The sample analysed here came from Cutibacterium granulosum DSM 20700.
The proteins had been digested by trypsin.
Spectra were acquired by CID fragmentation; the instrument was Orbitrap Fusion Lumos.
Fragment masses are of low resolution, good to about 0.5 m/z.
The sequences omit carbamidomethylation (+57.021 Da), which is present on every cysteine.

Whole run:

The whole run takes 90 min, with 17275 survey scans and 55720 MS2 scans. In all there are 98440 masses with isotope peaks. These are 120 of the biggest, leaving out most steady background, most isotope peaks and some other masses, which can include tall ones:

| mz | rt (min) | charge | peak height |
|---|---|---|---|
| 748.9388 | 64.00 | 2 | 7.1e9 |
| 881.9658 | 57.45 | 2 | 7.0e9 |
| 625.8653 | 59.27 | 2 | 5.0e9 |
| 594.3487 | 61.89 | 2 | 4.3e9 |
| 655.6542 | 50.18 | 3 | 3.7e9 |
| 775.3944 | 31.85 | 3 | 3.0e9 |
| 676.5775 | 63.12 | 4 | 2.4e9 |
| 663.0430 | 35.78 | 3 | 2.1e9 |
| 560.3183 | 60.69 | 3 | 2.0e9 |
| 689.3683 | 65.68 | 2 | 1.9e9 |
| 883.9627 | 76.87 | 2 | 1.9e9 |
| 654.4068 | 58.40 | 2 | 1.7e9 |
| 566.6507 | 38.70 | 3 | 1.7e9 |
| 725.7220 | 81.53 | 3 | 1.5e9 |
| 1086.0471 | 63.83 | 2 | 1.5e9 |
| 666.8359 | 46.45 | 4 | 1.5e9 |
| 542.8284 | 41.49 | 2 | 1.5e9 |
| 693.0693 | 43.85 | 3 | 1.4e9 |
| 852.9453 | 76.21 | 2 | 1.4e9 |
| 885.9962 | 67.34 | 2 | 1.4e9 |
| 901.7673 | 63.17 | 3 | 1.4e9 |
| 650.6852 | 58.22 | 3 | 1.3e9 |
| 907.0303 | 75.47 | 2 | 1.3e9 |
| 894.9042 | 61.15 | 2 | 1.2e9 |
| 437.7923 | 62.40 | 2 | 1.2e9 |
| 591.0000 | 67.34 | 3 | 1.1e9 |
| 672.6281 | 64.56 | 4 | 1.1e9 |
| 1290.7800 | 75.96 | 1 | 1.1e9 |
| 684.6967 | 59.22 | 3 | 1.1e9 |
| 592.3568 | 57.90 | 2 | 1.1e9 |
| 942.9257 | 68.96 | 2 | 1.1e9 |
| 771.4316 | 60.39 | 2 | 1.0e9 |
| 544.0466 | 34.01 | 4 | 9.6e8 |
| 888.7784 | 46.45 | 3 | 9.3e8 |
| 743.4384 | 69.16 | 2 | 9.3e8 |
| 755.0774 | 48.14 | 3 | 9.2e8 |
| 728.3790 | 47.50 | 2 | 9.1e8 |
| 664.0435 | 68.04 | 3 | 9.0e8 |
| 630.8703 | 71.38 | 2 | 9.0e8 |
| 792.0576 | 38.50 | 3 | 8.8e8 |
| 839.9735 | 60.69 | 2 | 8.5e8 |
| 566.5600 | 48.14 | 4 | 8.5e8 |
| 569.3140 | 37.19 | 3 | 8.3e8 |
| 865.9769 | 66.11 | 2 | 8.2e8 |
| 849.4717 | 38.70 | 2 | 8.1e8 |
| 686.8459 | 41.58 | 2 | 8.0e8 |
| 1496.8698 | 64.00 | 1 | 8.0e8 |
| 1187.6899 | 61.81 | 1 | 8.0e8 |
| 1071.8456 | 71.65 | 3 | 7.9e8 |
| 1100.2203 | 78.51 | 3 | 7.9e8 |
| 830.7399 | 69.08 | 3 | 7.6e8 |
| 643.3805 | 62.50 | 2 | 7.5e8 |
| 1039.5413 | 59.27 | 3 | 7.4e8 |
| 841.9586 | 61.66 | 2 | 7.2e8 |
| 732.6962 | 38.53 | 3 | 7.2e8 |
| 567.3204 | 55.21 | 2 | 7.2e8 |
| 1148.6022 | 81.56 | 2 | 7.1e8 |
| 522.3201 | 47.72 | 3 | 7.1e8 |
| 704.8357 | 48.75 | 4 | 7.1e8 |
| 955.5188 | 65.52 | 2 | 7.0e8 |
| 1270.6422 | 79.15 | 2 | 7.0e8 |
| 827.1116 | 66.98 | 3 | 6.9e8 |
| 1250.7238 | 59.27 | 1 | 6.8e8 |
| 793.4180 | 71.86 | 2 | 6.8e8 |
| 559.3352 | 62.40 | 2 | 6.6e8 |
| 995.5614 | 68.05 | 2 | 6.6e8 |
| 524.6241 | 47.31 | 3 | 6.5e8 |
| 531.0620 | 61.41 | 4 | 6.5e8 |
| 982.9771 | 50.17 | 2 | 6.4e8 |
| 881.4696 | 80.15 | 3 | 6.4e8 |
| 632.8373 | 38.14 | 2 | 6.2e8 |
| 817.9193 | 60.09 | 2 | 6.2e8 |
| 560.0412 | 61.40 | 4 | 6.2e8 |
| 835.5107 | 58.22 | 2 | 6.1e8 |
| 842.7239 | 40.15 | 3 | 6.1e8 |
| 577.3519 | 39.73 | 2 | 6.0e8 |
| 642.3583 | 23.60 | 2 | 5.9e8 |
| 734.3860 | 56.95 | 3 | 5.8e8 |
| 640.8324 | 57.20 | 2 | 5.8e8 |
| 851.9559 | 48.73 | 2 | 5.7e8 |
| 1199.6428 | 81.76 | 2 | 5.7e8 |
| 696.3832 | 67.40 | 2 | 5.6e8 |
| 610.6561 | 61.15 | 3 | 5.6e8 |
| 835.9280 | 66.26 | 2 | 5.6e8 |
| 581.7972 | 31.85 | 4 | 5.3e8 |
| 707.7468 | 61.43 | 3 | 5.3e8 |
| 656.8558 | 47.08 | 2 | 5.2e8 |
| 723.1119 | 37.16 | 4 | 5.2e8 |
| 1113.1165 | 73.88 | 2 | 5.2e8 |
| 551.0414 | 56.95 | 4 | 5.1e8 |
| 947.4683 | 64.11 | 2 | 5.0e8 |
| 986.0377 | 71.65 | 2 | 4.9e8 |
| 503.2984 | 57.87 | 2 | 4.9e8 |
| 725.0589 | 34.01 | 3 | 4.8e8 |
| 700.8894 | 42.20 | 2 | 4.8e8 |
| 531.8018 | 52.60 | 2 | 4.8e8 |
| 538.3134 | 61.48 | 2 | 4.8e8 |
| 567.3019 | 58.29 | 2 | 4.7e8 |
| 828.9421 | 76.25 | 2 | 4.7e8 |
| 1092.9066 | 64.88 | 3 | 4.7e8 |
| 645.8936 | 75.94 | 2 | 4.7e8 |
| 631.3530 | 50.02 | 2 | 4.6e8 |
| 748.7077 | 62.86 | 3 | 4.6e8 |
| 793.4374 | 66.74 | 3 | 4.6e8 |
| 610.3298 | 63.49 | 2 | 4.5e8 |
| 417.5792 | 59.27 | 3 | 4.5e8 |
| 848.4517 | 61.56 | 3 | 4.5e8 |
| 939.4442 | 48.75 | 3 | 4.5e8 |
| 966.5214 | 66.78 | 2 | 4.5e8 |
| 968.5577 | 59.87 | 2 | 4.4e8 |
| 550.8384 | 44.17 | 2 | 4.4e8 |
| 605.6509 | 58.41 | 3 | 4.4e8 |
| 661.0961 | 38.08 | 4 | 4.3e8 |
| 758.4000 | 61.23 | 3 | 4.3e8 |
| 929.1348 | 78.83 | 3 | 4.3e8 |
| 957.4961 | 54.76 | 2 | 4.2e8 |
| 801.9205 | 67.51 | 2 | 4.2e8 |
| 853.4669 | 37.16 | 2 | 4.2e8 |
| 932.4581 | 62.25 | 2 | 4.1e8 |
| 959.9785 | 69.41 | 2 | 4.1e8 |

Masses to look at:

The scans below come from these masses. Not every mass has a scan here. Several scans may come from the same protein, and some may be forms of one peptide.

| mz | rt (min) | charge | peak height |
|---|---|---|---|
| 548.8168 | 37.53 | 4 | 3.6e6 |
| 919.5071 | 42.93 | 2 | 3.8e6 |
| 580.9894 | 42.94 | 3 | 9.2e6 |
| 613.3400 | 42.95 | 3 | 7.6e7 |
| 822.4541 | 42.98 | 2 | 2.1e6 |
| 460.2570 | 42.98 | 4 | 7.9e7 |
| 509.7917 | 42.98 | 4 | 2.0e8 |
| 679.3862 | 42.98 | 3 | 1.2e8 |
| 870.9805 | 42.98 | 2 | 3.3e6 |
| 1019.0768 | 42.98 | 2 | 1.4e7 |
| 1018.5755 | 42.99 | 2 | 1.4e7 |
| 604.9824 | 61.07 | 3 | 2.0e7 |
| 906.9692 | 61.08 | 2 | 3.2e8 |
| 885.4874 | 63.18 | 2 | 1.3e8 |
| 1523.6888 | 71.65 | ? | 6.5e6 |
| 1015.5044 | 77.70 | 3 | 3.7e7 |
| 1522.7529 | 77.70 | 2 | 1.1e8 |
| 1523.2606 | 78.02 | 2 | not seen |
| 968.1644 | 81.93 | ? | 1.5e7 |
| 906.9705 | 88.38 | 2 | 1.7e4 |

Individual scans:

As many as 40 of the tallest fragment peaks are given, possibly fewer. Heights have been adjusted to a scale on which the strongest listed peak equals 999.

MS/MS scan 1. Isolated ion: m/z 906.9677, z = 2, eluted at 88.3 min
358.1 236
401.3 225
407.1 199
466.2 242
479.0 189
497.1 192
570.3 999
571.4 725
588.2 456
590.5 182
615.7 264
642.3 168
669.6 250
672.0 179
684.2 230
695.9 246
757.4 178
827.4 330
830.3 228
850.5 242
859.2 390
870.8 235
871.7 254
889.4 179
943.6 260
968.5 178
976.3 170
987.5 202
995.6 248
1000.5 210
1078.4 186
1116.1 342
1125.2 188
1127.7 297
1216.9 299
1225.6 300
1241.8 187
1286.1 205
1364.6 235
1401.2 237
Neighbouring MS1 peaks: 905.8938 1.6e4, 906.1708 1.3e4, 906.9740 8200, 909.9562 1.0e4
Peptide call: FVEFYGSGVSAVPLANR
Confidence: 0.90
Ion assignments: 358.1 b3-H2O; 570.3 y5; 669.6 y6; 827.4 y8; 830.3 b7; 968.5 b9-H2O; 1127.7 y12; 1225.6 b12-H2O

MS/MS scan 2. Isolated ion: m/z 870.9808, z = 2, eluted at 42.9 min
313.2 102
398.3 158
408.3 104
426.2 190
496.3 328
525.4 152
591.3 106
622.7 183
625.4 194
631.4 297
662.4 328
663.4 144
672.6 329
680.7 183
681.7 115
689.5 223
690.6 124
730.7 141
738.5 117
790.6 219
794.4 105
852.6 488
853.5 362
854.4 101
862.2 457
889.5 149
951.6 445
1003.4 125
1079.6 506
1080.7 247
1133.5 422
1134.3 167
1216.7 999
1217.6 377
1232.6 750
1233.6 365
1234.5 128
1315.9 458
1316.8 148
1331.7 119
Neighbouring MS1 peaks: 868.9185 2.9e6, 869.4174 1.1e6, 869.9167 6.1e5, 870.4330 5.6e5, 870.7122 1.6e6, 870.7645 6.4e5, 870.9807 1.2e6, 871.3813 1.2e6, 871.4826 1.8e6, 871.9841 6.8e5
Peptide call: PGTGIVHQVNLEHLAR
Confidence: 0.99
Ion assignments: 313.2 b4; 398.3 a5; 408.3 b5-H2O; 426.2 b5; 496.3 y4; 525.4 b6; 625.4 y5; 662.4 b7; 663.4 b7 13C; 738.5 y6; 790.6 b8; 852.6 y7; 862.2 prec-H2O++; 889.5 b9; 951.6 y8; 1079.6 y9; 1080.7 y9 13C; 1216.7 y10; 1217.6 y10 13C; 1315.9 y11; 1316.8 y11 13C

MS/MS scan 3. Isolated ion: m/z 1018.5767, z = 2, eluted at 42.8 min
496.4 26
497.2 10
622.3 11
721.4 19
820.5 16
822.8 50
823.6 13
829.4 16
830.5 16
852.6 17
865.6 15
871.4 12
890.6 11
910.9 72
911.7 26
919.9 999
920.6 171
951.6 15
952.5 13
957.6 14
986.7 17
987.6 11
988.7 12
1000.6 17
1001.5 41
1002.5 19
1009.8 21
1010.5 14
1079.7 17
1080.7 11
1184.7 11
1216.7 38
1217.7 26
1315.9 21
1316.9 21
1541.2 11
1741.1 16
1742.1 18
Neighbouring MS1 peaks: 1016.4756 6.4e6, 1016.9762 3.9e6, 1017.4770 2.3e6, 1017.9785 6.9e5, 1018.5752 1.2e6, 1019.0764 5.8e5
Relative to scan 2, the neutral mass is about 295.19 Da heavier. The two peak together, so the shorter may have broken off the longer in the ion source. Shared peaks include scan 2's y4, y8, y10 and y11. Shifted by that mass: that scan's b6 to 820.5 (b9 here), b7 to 957.6 (b10 here), b9 to 1184.7 (b12 here).
Peptide call: VVPPGTGIVHQVNLEHLAR
Confidence: 0.99
Ion assignments: 496.4 y4; 497.2 y4 13C; 820.5 b9; 822.8 y15++; 919.9 y17++; 951.6 y8; 957.6 b10; 1009.8 prec-H2O++; 1184.7 b12; 1216.7 y10; 1217.7 y10 13C; 1315.9 y11; 1316.9 y11 13C

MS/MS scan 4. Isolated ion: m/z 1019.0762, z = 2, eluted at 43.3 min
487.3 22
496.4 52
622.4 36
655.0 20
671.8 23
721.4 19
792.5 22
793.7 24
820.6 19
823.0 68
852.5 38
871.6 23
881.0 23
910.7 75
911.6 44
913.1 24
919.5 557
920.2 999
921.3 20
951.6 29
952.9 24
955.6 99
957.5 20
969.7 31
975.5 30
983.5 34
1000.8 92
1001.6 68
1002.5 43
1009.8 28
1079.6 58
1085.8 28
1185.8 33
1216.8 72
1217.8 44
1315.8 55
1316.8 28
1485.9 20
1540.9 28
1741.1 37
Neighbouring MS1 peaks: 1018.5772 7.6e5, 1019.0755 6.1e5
Peptide call: VVPPGTGIVHQVNLEHLAR selected as M+1
Confidence: 0.99
Ion assignments: 496.4 y4; 792.5 a9; 820.6 b9; 852.5 y7; 919.5 y17++; 951.6 y8; 957.5 b10; 1009.8 prec-H2O++; 1079.6 y9; 1085.8 b11; 1216.8 y10; 1217.8 y10 13C; 1315.8 y11; 1316.8 y11 13C; 1485.9 y13; 1540.9 b15; 1741.1 y16

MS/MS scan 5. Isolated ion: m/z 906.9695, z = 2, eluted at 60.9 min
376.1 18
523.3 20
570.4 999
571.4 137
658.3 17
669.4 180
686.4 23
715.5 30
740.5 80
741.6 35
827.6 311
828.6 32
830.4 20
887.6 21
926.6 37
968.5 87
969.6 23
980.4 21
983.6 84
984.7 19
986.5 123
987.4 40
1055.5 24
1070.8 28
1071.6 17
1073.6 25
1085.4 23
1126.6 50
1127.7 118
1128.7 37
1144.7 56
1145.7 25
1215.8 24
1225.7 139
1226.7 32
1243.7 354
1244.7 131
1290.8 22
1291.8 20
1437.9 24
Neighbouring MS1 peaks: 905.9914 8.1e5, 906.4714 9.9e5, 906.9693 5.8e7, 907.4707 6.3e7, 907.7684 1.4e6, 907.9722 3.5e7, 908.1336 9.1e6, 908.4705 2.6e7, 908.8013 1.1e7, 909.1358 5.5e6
Same precursor as scan 1, but 27 min earlier. Recurring here: that scan's b7, y5, y6, y8 and y12.
Peptide call: FVEFYGSGVSAVPLANR
Confidence: 0.99
Ion assignments: 523.3 b4; 570.4 y5; 571.4 y5 13C; 669.4 y6; 686.4 b5; 715.5 a6; 740.5 y7; 741.6 y7 13C; 827.6 y8; 828.6 y8 13C; 830.4 b7; 887.6 b8; 926.6 y9; 968.5 b9-H2O; 969.6 b9-H2O 13C; 983.6 y10; 984.7 y10 13C; 986.5 b9; 987.4 b9 13C; 1055.5 b10-H2O; 1070.8 y11; 1071.6 y11 13C; 1073.6 b10; 1126.6 b11-H2O; 1127.7 y12; 1128.7 y12 13C; 1144.7 b11; 1145.7 b11 13C; 1225.7 b12-H2O; 1243.7 b12; 1244.7 b12 13C; 1290.8 y13; 1291.8 y13 13C; 1437.9 y14

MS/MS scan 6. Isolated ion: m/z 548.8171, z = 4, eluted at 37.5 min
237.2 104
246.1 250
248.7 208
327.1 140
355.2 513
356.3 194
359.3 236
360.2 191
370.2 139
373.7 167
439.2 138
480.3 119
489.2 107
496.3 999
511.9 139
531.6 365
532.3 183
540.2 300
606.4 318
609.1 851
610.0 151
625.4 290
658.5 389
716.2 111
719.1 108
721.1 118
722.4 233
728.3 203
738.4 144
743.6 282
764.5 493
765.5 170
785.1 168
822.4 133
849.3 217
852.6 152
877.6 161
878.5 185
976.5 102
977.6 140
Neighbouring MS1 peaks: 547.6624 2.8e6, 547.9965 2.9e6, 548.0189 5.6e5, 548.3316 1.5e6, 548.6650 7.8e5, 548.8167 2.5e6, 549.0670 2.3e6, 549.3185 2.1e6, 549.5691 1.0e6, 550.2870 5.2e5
Compared with scan 2, this peptide measures about 451.29 Da heavier. Shared peaks include that scan's y4, y5, y6 and y7. Moved by the same mass: scan 2's b4 to 764.5 (b8 here), b5 to 877.6 (b9 here).
Peptide call: RVVPPGTGIVHQVNLEHLAR
Confidence: 0.99
Ion assignments: 246.1 y2; 248.7 y4++; 355.2 b3; 359.3 y3; 439.2 b9++ or y11+++; 489.2 b10++; 496.3 y4; 606.4 b6; 609.1 y10++; 625.4 y5; 658.5 y11++; 719.1 b14-H2O++; 728.3 b14++; 738.4 y6; 743.6 y13++; 764.5 b8; 765.5 b8 13C; 822.4 y15++; 849.3 b16++; 852.6 y7; 877.6 b9

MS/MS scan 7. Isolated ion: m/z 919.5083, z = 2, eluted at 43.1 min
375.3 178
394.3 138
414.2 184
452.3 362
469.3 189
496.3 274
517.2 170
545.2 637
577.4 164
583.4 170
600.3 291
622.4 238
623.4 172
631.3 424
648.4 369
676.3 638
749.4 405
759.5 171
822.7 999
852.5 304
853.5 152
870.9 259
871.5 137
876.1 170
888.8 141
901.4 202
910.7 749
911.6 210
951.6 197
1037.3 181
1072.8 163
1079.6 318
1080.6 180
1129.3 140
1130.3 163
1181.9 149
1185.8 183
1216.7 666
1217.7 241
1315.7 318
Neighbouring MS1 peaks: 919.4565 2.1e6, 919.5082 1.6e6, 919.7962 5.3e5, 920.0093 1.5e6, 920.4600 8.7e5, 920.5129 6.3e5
Compared with scan 2, the neutral mass is about 97.05 Da heavier. The peaks in common include that scan's y4, y7, y8, y9, y10 and y11. Moved by the same mass: scan 2's b6 to 622.4 (b7 here), b7 to 759.5 (b8 here).
Peptide call: PPGTGIVHQVNLEHLAR
Confidence: 0.99
Ion assignments: 496.3 y4; 622.4 b7; 759.5 b8; 822.7 y15++; 852.5 y7; 853.5 y7 13C; 870.9 y16++; 910.7 prec-H2O++; 951.6 y8; 1079.6 y9; 1080.6 y9 13C; 1216.7 y10; 1217.7 y10 13C; 1315.7 y11

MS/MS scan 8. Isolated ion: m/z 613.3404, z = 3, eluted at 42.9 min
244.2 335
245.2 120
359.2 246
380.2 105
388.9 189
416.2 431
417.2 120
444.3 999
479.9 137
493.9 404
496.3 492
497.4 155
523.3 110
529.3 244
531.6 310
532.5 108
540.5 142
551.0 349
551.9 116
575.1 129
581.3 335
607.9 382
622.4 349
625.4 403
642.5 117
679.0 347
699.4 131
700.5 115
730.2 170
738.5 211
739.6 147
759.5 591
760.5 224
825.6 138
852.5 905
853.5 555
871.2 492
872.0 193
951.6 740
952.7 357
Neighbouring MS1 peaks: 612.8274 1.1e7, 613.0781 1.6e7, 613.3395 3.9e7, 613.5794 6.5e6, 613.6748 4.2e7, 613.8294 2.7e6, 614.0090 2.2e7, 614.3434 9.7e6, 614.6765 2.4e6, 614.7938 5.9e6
Same neutral mass as scan 7, at another charge and at about the same time. Recurring here: that scan's b7, b8, y4, y7, y8 and y16++.
Peptide call: PPGTGIVHQVNLEHLAR
Confidence: 0.99
Ion assignments: 359.2 y3; 380.2 b8++; 444.3 b9++; 493.9 b10++; 496.3 y4; 497.4 y4 13C; 523.3 b6; 540.5 y9++; 551.0 b11++; 581.3 y16+++; 622.4 b7; 625.4 y5; 738.5 y6; 759.5 b8; 760.5 b8 13C; 852.5 y7; 853.5 y7 13C; 871.2 y16++; 951.6 y8; 952.7 y8 13C

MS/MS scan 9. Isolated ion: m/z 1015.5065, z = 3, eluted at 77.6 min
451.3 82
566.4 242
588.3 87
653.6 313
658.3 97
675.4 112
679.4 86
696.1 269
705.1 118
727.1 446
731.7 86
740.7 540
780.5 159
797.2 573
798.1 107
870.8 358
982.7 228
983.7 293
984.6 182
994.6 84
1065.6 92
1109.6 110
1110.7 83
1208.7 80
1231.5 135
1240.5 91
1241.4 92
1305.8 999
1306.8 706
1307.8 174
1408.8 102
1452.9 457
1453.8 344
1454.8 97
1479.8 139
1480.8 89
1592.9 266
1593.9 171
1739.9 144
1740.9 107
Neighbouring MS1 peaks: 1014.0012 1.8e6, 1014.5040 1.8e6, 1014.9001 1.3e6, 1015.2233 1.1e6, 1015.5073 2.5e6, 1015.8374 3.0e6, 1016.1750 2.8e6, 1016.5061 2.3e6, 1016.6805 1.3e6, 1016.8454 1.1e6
Peptide call: ATLGNMSPEYGSTVAIFPVDDVTLDYLR
Confidence: 0.90
Ion assignments: 451.3 y3; 566.4 y4; 588.3 b6; 653.6 y11++; 658.3 b7-NH3; 675.4 b7; 679.4 y5; 696.1 b14-H2O++; 705.1 b14++; 727.1 y12++; 731.7 b15-H2O++; 740.7 b15++; 780.5 y6; 797.2 b16++; 870.8 b17++; 994.6 y8; 1109.6 y9; 1110.7 y9 13C; 1231.5 b24-H2O++; 1240.5 b24++; 1305.8 y11; 1306.8 y11 13C; 1408.8 b14; 1452.9 y12; 1453.8 y12 13C; 1479.8 b15; 1480.8 b15 13C; 1592.9 b16; 1593.9 b16 13C; 1739.9 b17; 1740.9 b17 13C

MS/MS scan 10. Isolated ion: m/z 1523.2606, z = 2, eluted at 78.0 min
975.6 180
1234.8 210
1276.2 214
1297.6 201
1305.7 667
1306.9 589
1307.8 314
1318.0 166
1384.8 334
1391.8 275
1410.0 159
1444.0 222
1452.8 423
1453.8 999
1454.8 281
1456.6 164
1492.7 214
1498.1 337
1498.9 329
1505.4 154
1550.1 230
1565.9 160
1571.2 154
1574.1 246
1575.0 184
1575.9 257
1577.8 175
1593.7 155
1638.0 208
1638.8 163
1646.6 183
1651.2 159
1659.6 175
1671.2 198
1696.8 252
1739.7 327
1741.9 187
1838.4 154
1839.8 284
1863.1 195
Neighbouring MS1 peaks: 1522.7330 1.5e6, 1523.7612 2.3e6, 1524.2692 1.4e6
Peptide call: ATLGNMSPEYGSTVAIFPVDDVTLDYLR selected as M+1
Confidence: 0.50
Runners-up: ATLGN[+0.9840]MSPEYGSTVAIFPVDDVTLDYLR (prob. 0.05)
The extra dalton could be deamidation or an isotope peak.
Ion assignments for the first candidate: 1305.7 y11; 1306.9 y11 13C; 1391.8 b14-NH3; 1452.8 y12; 1565.9 y13; 1575.9 b16-NH3; 1739.7 b17

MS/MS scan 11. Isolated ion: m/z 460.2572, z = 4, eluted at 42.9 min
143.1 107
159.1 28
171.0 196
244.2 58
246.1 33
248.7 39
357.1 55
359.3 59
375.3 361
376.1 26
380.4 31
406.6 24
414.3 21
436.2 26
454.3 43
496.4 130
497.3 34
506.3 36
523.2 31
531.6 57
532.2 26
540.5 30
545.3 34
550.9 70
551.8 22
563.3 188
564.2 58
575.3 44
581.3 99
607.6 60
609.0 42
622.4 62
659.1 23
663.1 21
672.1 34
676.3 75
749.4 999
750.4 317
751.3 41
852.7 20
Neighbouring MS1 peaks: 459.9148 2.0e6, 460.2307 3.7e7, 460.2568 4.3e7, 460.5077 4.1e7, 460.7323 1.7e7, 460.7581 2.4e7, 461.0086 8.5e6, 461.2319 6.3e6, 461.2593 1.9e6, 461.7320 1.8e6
The same neutral mass as scan 8, at another charge and at about the same time. Recurring here: scan 8's b7, b8++, b11++, y3, y4, y7, y9++ and y16+++.
Peptide call: PPGTGIVHQVNLEHLAR
Confidence: 0.99
Ion assignments: 246.1 y2; 359.3 y3; 380.4 b8++; 496.4 y4; 497.3 y4 13C; 523.2 b6; 540.5 y9++; 550.9 b11++; 581.3 y16+++; 609.0 y10++; 622.4 b7; 672.1 b13++; 852.7 y7

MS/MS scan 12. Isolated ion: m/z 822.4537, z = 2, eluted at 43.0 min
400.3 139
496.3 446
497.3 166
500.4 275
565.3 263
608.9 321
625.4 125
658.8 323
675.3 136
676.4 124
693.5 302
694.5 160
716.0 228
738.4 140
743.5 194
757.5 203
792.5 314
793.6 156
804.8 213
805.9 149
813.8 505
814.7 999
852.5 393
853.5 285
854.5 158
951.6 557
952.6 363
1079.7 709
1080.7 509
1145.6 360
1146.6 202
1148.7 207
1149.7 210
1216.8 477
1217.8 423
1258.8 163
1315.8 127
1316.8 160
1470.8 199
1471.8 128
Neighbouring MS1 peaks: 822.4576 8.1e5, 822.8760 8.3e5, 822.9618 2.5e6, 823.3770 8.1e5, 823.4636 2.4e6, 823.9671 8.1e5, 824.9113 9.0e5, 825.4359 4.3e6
Compared with scan 2, the neutral mass is about 97.05 Da lighter. The two peak together, so the shorter may have broken off the longer in the ion source. Shared peaks include that scan's y4, y5, y6, y7, y8, y9, y10 and y11. Shifted by that mass: that scan's b7 to 565.3 (b6 here), b8 to 693.5 (b7 here), b9 to 792.5 (b8 here).
Peptide call: GTGIVHQVNLEHLAR
Confidence: 0.99
Ion assignments: 400.3 a5; 496.3 y4; 497.3 y4 13C; 565.3 b6; 608.9 y10++; 625.4 y5; 658.8 y11++; 693.5 b7; 694.5 b7 13C; 738.4 y6; 743.5 y13++; 792.5 b8; 793.6 b8 13C; 813.8 prec-H2O++; 852.5 y7; 951.6 y8; 952.6 y8 13C; 1079.7 y9; 1080.7 y9 13C; 1148.7 b11; 1216.8 y10; 1217.8 y10 13C; 1315.8 y11

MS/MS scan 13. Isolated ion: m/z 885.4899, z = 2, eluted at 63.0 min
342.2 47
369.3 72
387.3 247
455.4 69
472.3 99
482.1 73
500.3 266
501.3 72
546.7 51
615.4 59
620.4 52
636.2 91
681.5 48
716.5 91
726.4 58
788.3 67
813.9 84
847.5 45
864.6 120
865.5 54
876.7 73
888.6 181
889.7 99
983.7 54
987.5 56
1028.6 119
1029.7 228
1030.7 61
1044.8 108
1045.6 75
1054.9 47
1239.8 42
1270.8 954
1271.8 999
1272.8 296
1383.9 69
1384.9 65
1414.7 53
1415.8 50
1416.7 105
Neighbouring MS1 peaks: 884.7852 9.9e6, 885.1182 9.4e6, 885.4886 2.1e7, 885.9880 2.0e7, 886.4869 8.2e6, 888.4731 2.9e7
Peptide call: LSGELPEGVTATDLVLR
Confidence: 0.99
Ion assignments: 387.3 b4 or y3; 472.3 a5; 500.3 b5; 501.3 b5 13C; 615.4 y5; 636.2 y12++; 716.5 y6; 726.4 b7; 864.6 b9-H2O; 865.5 b9-H2O 13C; 876.7 prec-H2O++; 888.6 y8; 889.7 y8 13C; 983.7 b10; 987.5 y9; 1044.8 y10; 1045.6 y10 13C; 1054.9 b11; 1270.8 y12

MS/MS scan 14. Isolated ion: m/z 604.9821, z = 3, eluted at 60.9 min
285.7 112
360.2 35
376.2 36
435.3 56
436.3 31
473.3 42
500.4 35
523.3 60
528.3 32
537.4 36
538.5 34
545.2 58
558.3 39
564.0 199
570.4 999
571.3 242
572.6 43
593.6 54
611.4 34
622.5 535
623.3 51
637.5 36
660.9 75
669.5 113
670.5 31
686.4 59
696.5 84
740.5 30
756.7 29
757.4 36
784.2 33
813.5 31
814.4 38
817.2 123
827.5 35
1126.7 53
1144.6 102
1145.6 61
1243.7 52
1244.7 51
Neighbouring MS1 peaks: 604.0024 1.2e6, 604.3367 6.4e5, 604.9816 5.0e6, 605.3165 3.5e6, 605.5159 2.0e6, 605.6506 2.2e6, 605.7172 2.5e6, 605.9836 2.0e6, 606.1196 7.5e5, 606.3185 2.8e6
Same neutral mass as scan 5, in a different charge state and at about the same time. Shared peaks include scan 5's b4, b5, b11, b12, y5, y6, y7 and y8.
Peptide call: FVEFYGSGVSAVPLANR
Confidence: 0.99
Ion assignments: 285.7 y5++; 360.2 y3; 376.2 b3; 435.3 b8-H2O++; 473.3 y4; 523.3 b4; 528.3 b10-H2O++; 537.4 b10++; 564.0 b11-H2O++; 570.4 y5; 571.3 y5 13C; 622.5 b12++; 669.5 y6; 670.5 y6 13C; 686.4 b5; 740.5 y7; 784.2 y15++; 827.5 y8; 1126.7 b11-H2O; 1144.6 b11; 1145.6 b11 13C; 1243.7 b12

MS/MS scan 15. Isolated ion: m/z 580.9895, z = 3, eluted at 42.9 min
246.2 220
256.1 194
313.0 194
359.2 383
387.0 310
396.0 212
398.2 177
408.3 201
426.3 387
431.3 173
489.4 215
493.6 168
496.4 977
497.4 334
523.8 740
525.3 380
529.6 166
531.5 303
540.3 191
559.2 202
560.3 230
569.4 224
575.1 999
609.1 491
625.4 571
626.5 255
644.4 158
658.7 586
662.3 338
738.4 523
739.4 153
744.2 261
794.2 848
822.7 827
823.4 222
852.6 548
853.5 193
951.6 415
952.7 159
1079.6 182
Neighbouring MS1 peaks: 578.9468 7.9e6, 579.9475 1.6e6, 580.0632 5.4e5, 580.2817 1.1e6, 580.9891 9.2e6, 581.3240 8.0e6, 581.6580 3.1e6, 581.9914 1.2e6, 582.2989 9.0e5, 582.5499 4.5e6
The same neutral mass as scan 2, at another charge and at about the same time. The peaks in common include that scan's b6, b7, y4, y5, y6, y7, y8 and y9.
Peptide call: PGTGIVHQVNLEHLAR
Confidence: 0.99
Ion assignments: 246.2 y2; 256.1 b3; 359.2 y3; 396.0 b8++; 408.3 b5-H2O; 426.3 b5; 496.4 y4; 497.4 y4 13C; 525.3 b6; 529.6 y14+++; 540.3 y9++; 559.2 b11++; 575.1 prec-H2O+++; 609.1 y10++; 625.4 y5; 626.5 y5 13C; 644.4 b7-H2O; 658.7 y11++; 662.3 b7; 738.4 y6; 739.4 y6 13C; 794.2 y14++; 822.7 y15++; 852.6 y7; 853.5 y7 13C; 951.6 y8; 952.7 y8 13C; 1079.6 y9

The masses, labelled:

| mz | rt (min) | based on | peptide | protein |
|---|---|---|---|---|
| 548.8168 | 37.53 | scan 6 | RVVPPGTGIVHQVNLEHLAR | acnA |
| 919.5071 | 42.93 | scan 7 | PPGTGIVHQVNLEHLAR | acnA |
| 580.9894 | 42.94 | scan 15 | PGTGIVHQVNLEHLAR | acnA |
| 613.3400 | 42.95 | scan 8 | PPGTGIVHQVNLEHLAR | acnA |
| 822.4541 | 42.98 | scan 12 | GTGIVHQVNLEHLAR | acnA |
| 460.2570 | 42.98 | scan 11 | PPGTGIVHQVNLEHLAR | acnA |
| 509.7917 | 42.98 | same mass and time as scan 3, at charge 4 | VVPPGTGIVHQVNLEHLAR | acnA |
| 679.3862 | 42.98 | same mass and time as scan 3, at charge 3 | VVPPGTGIVHQVNLEHLAR | acnA |
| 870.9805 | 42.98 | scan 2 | PGTGIVHQVNLEHLAR | acnA |
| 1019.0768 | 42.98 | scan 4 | VVPPGTGIVHQVNLEHLAR selected as M+1 | acnA |
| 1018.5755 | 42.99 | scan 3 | VVPPGTGIVHQVNLEHLAR | acnA |
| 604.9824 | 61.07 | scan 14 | FVEFYGSGVSAVPLANR | acnA |
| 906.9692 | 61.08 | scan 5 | FVEFYGSGVSAVPLANR | acnA |
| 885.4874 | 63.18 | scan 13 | LSGELPEGVTATDLVLR | acnA |
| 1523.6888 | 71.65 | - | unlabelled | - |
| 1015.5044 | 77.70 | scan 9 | ATLGNMSPEYGSTVAIFPVDDVTLDYLR | acnA |
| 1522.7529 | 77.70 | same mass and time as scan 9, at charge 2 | ATLGNMSPEYGSTVAIFPVDDVTLDYLR | acnA |
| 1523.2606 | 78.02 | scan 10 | ATLGNMSPEYGSTVAIFPVDDVTLDYLR selected as M+1 (uncertain) | acnA, if the peptide is right |
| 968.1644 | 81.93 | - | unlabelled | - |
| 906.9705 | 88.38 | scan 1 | FVEFYGSGVSAVPLANR | acnA |

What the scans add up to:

- Scans 1, 2, 3, 4, 5, 6, 7, 8, 9, 11, 12, 13, 14 and 15: 8 peptides of Aconitate hydratase (acnA, U1GJL3). These scans cover residues 166-185, 249-265 and 279-323 of its 888 residues. Scan 10 may belong here too.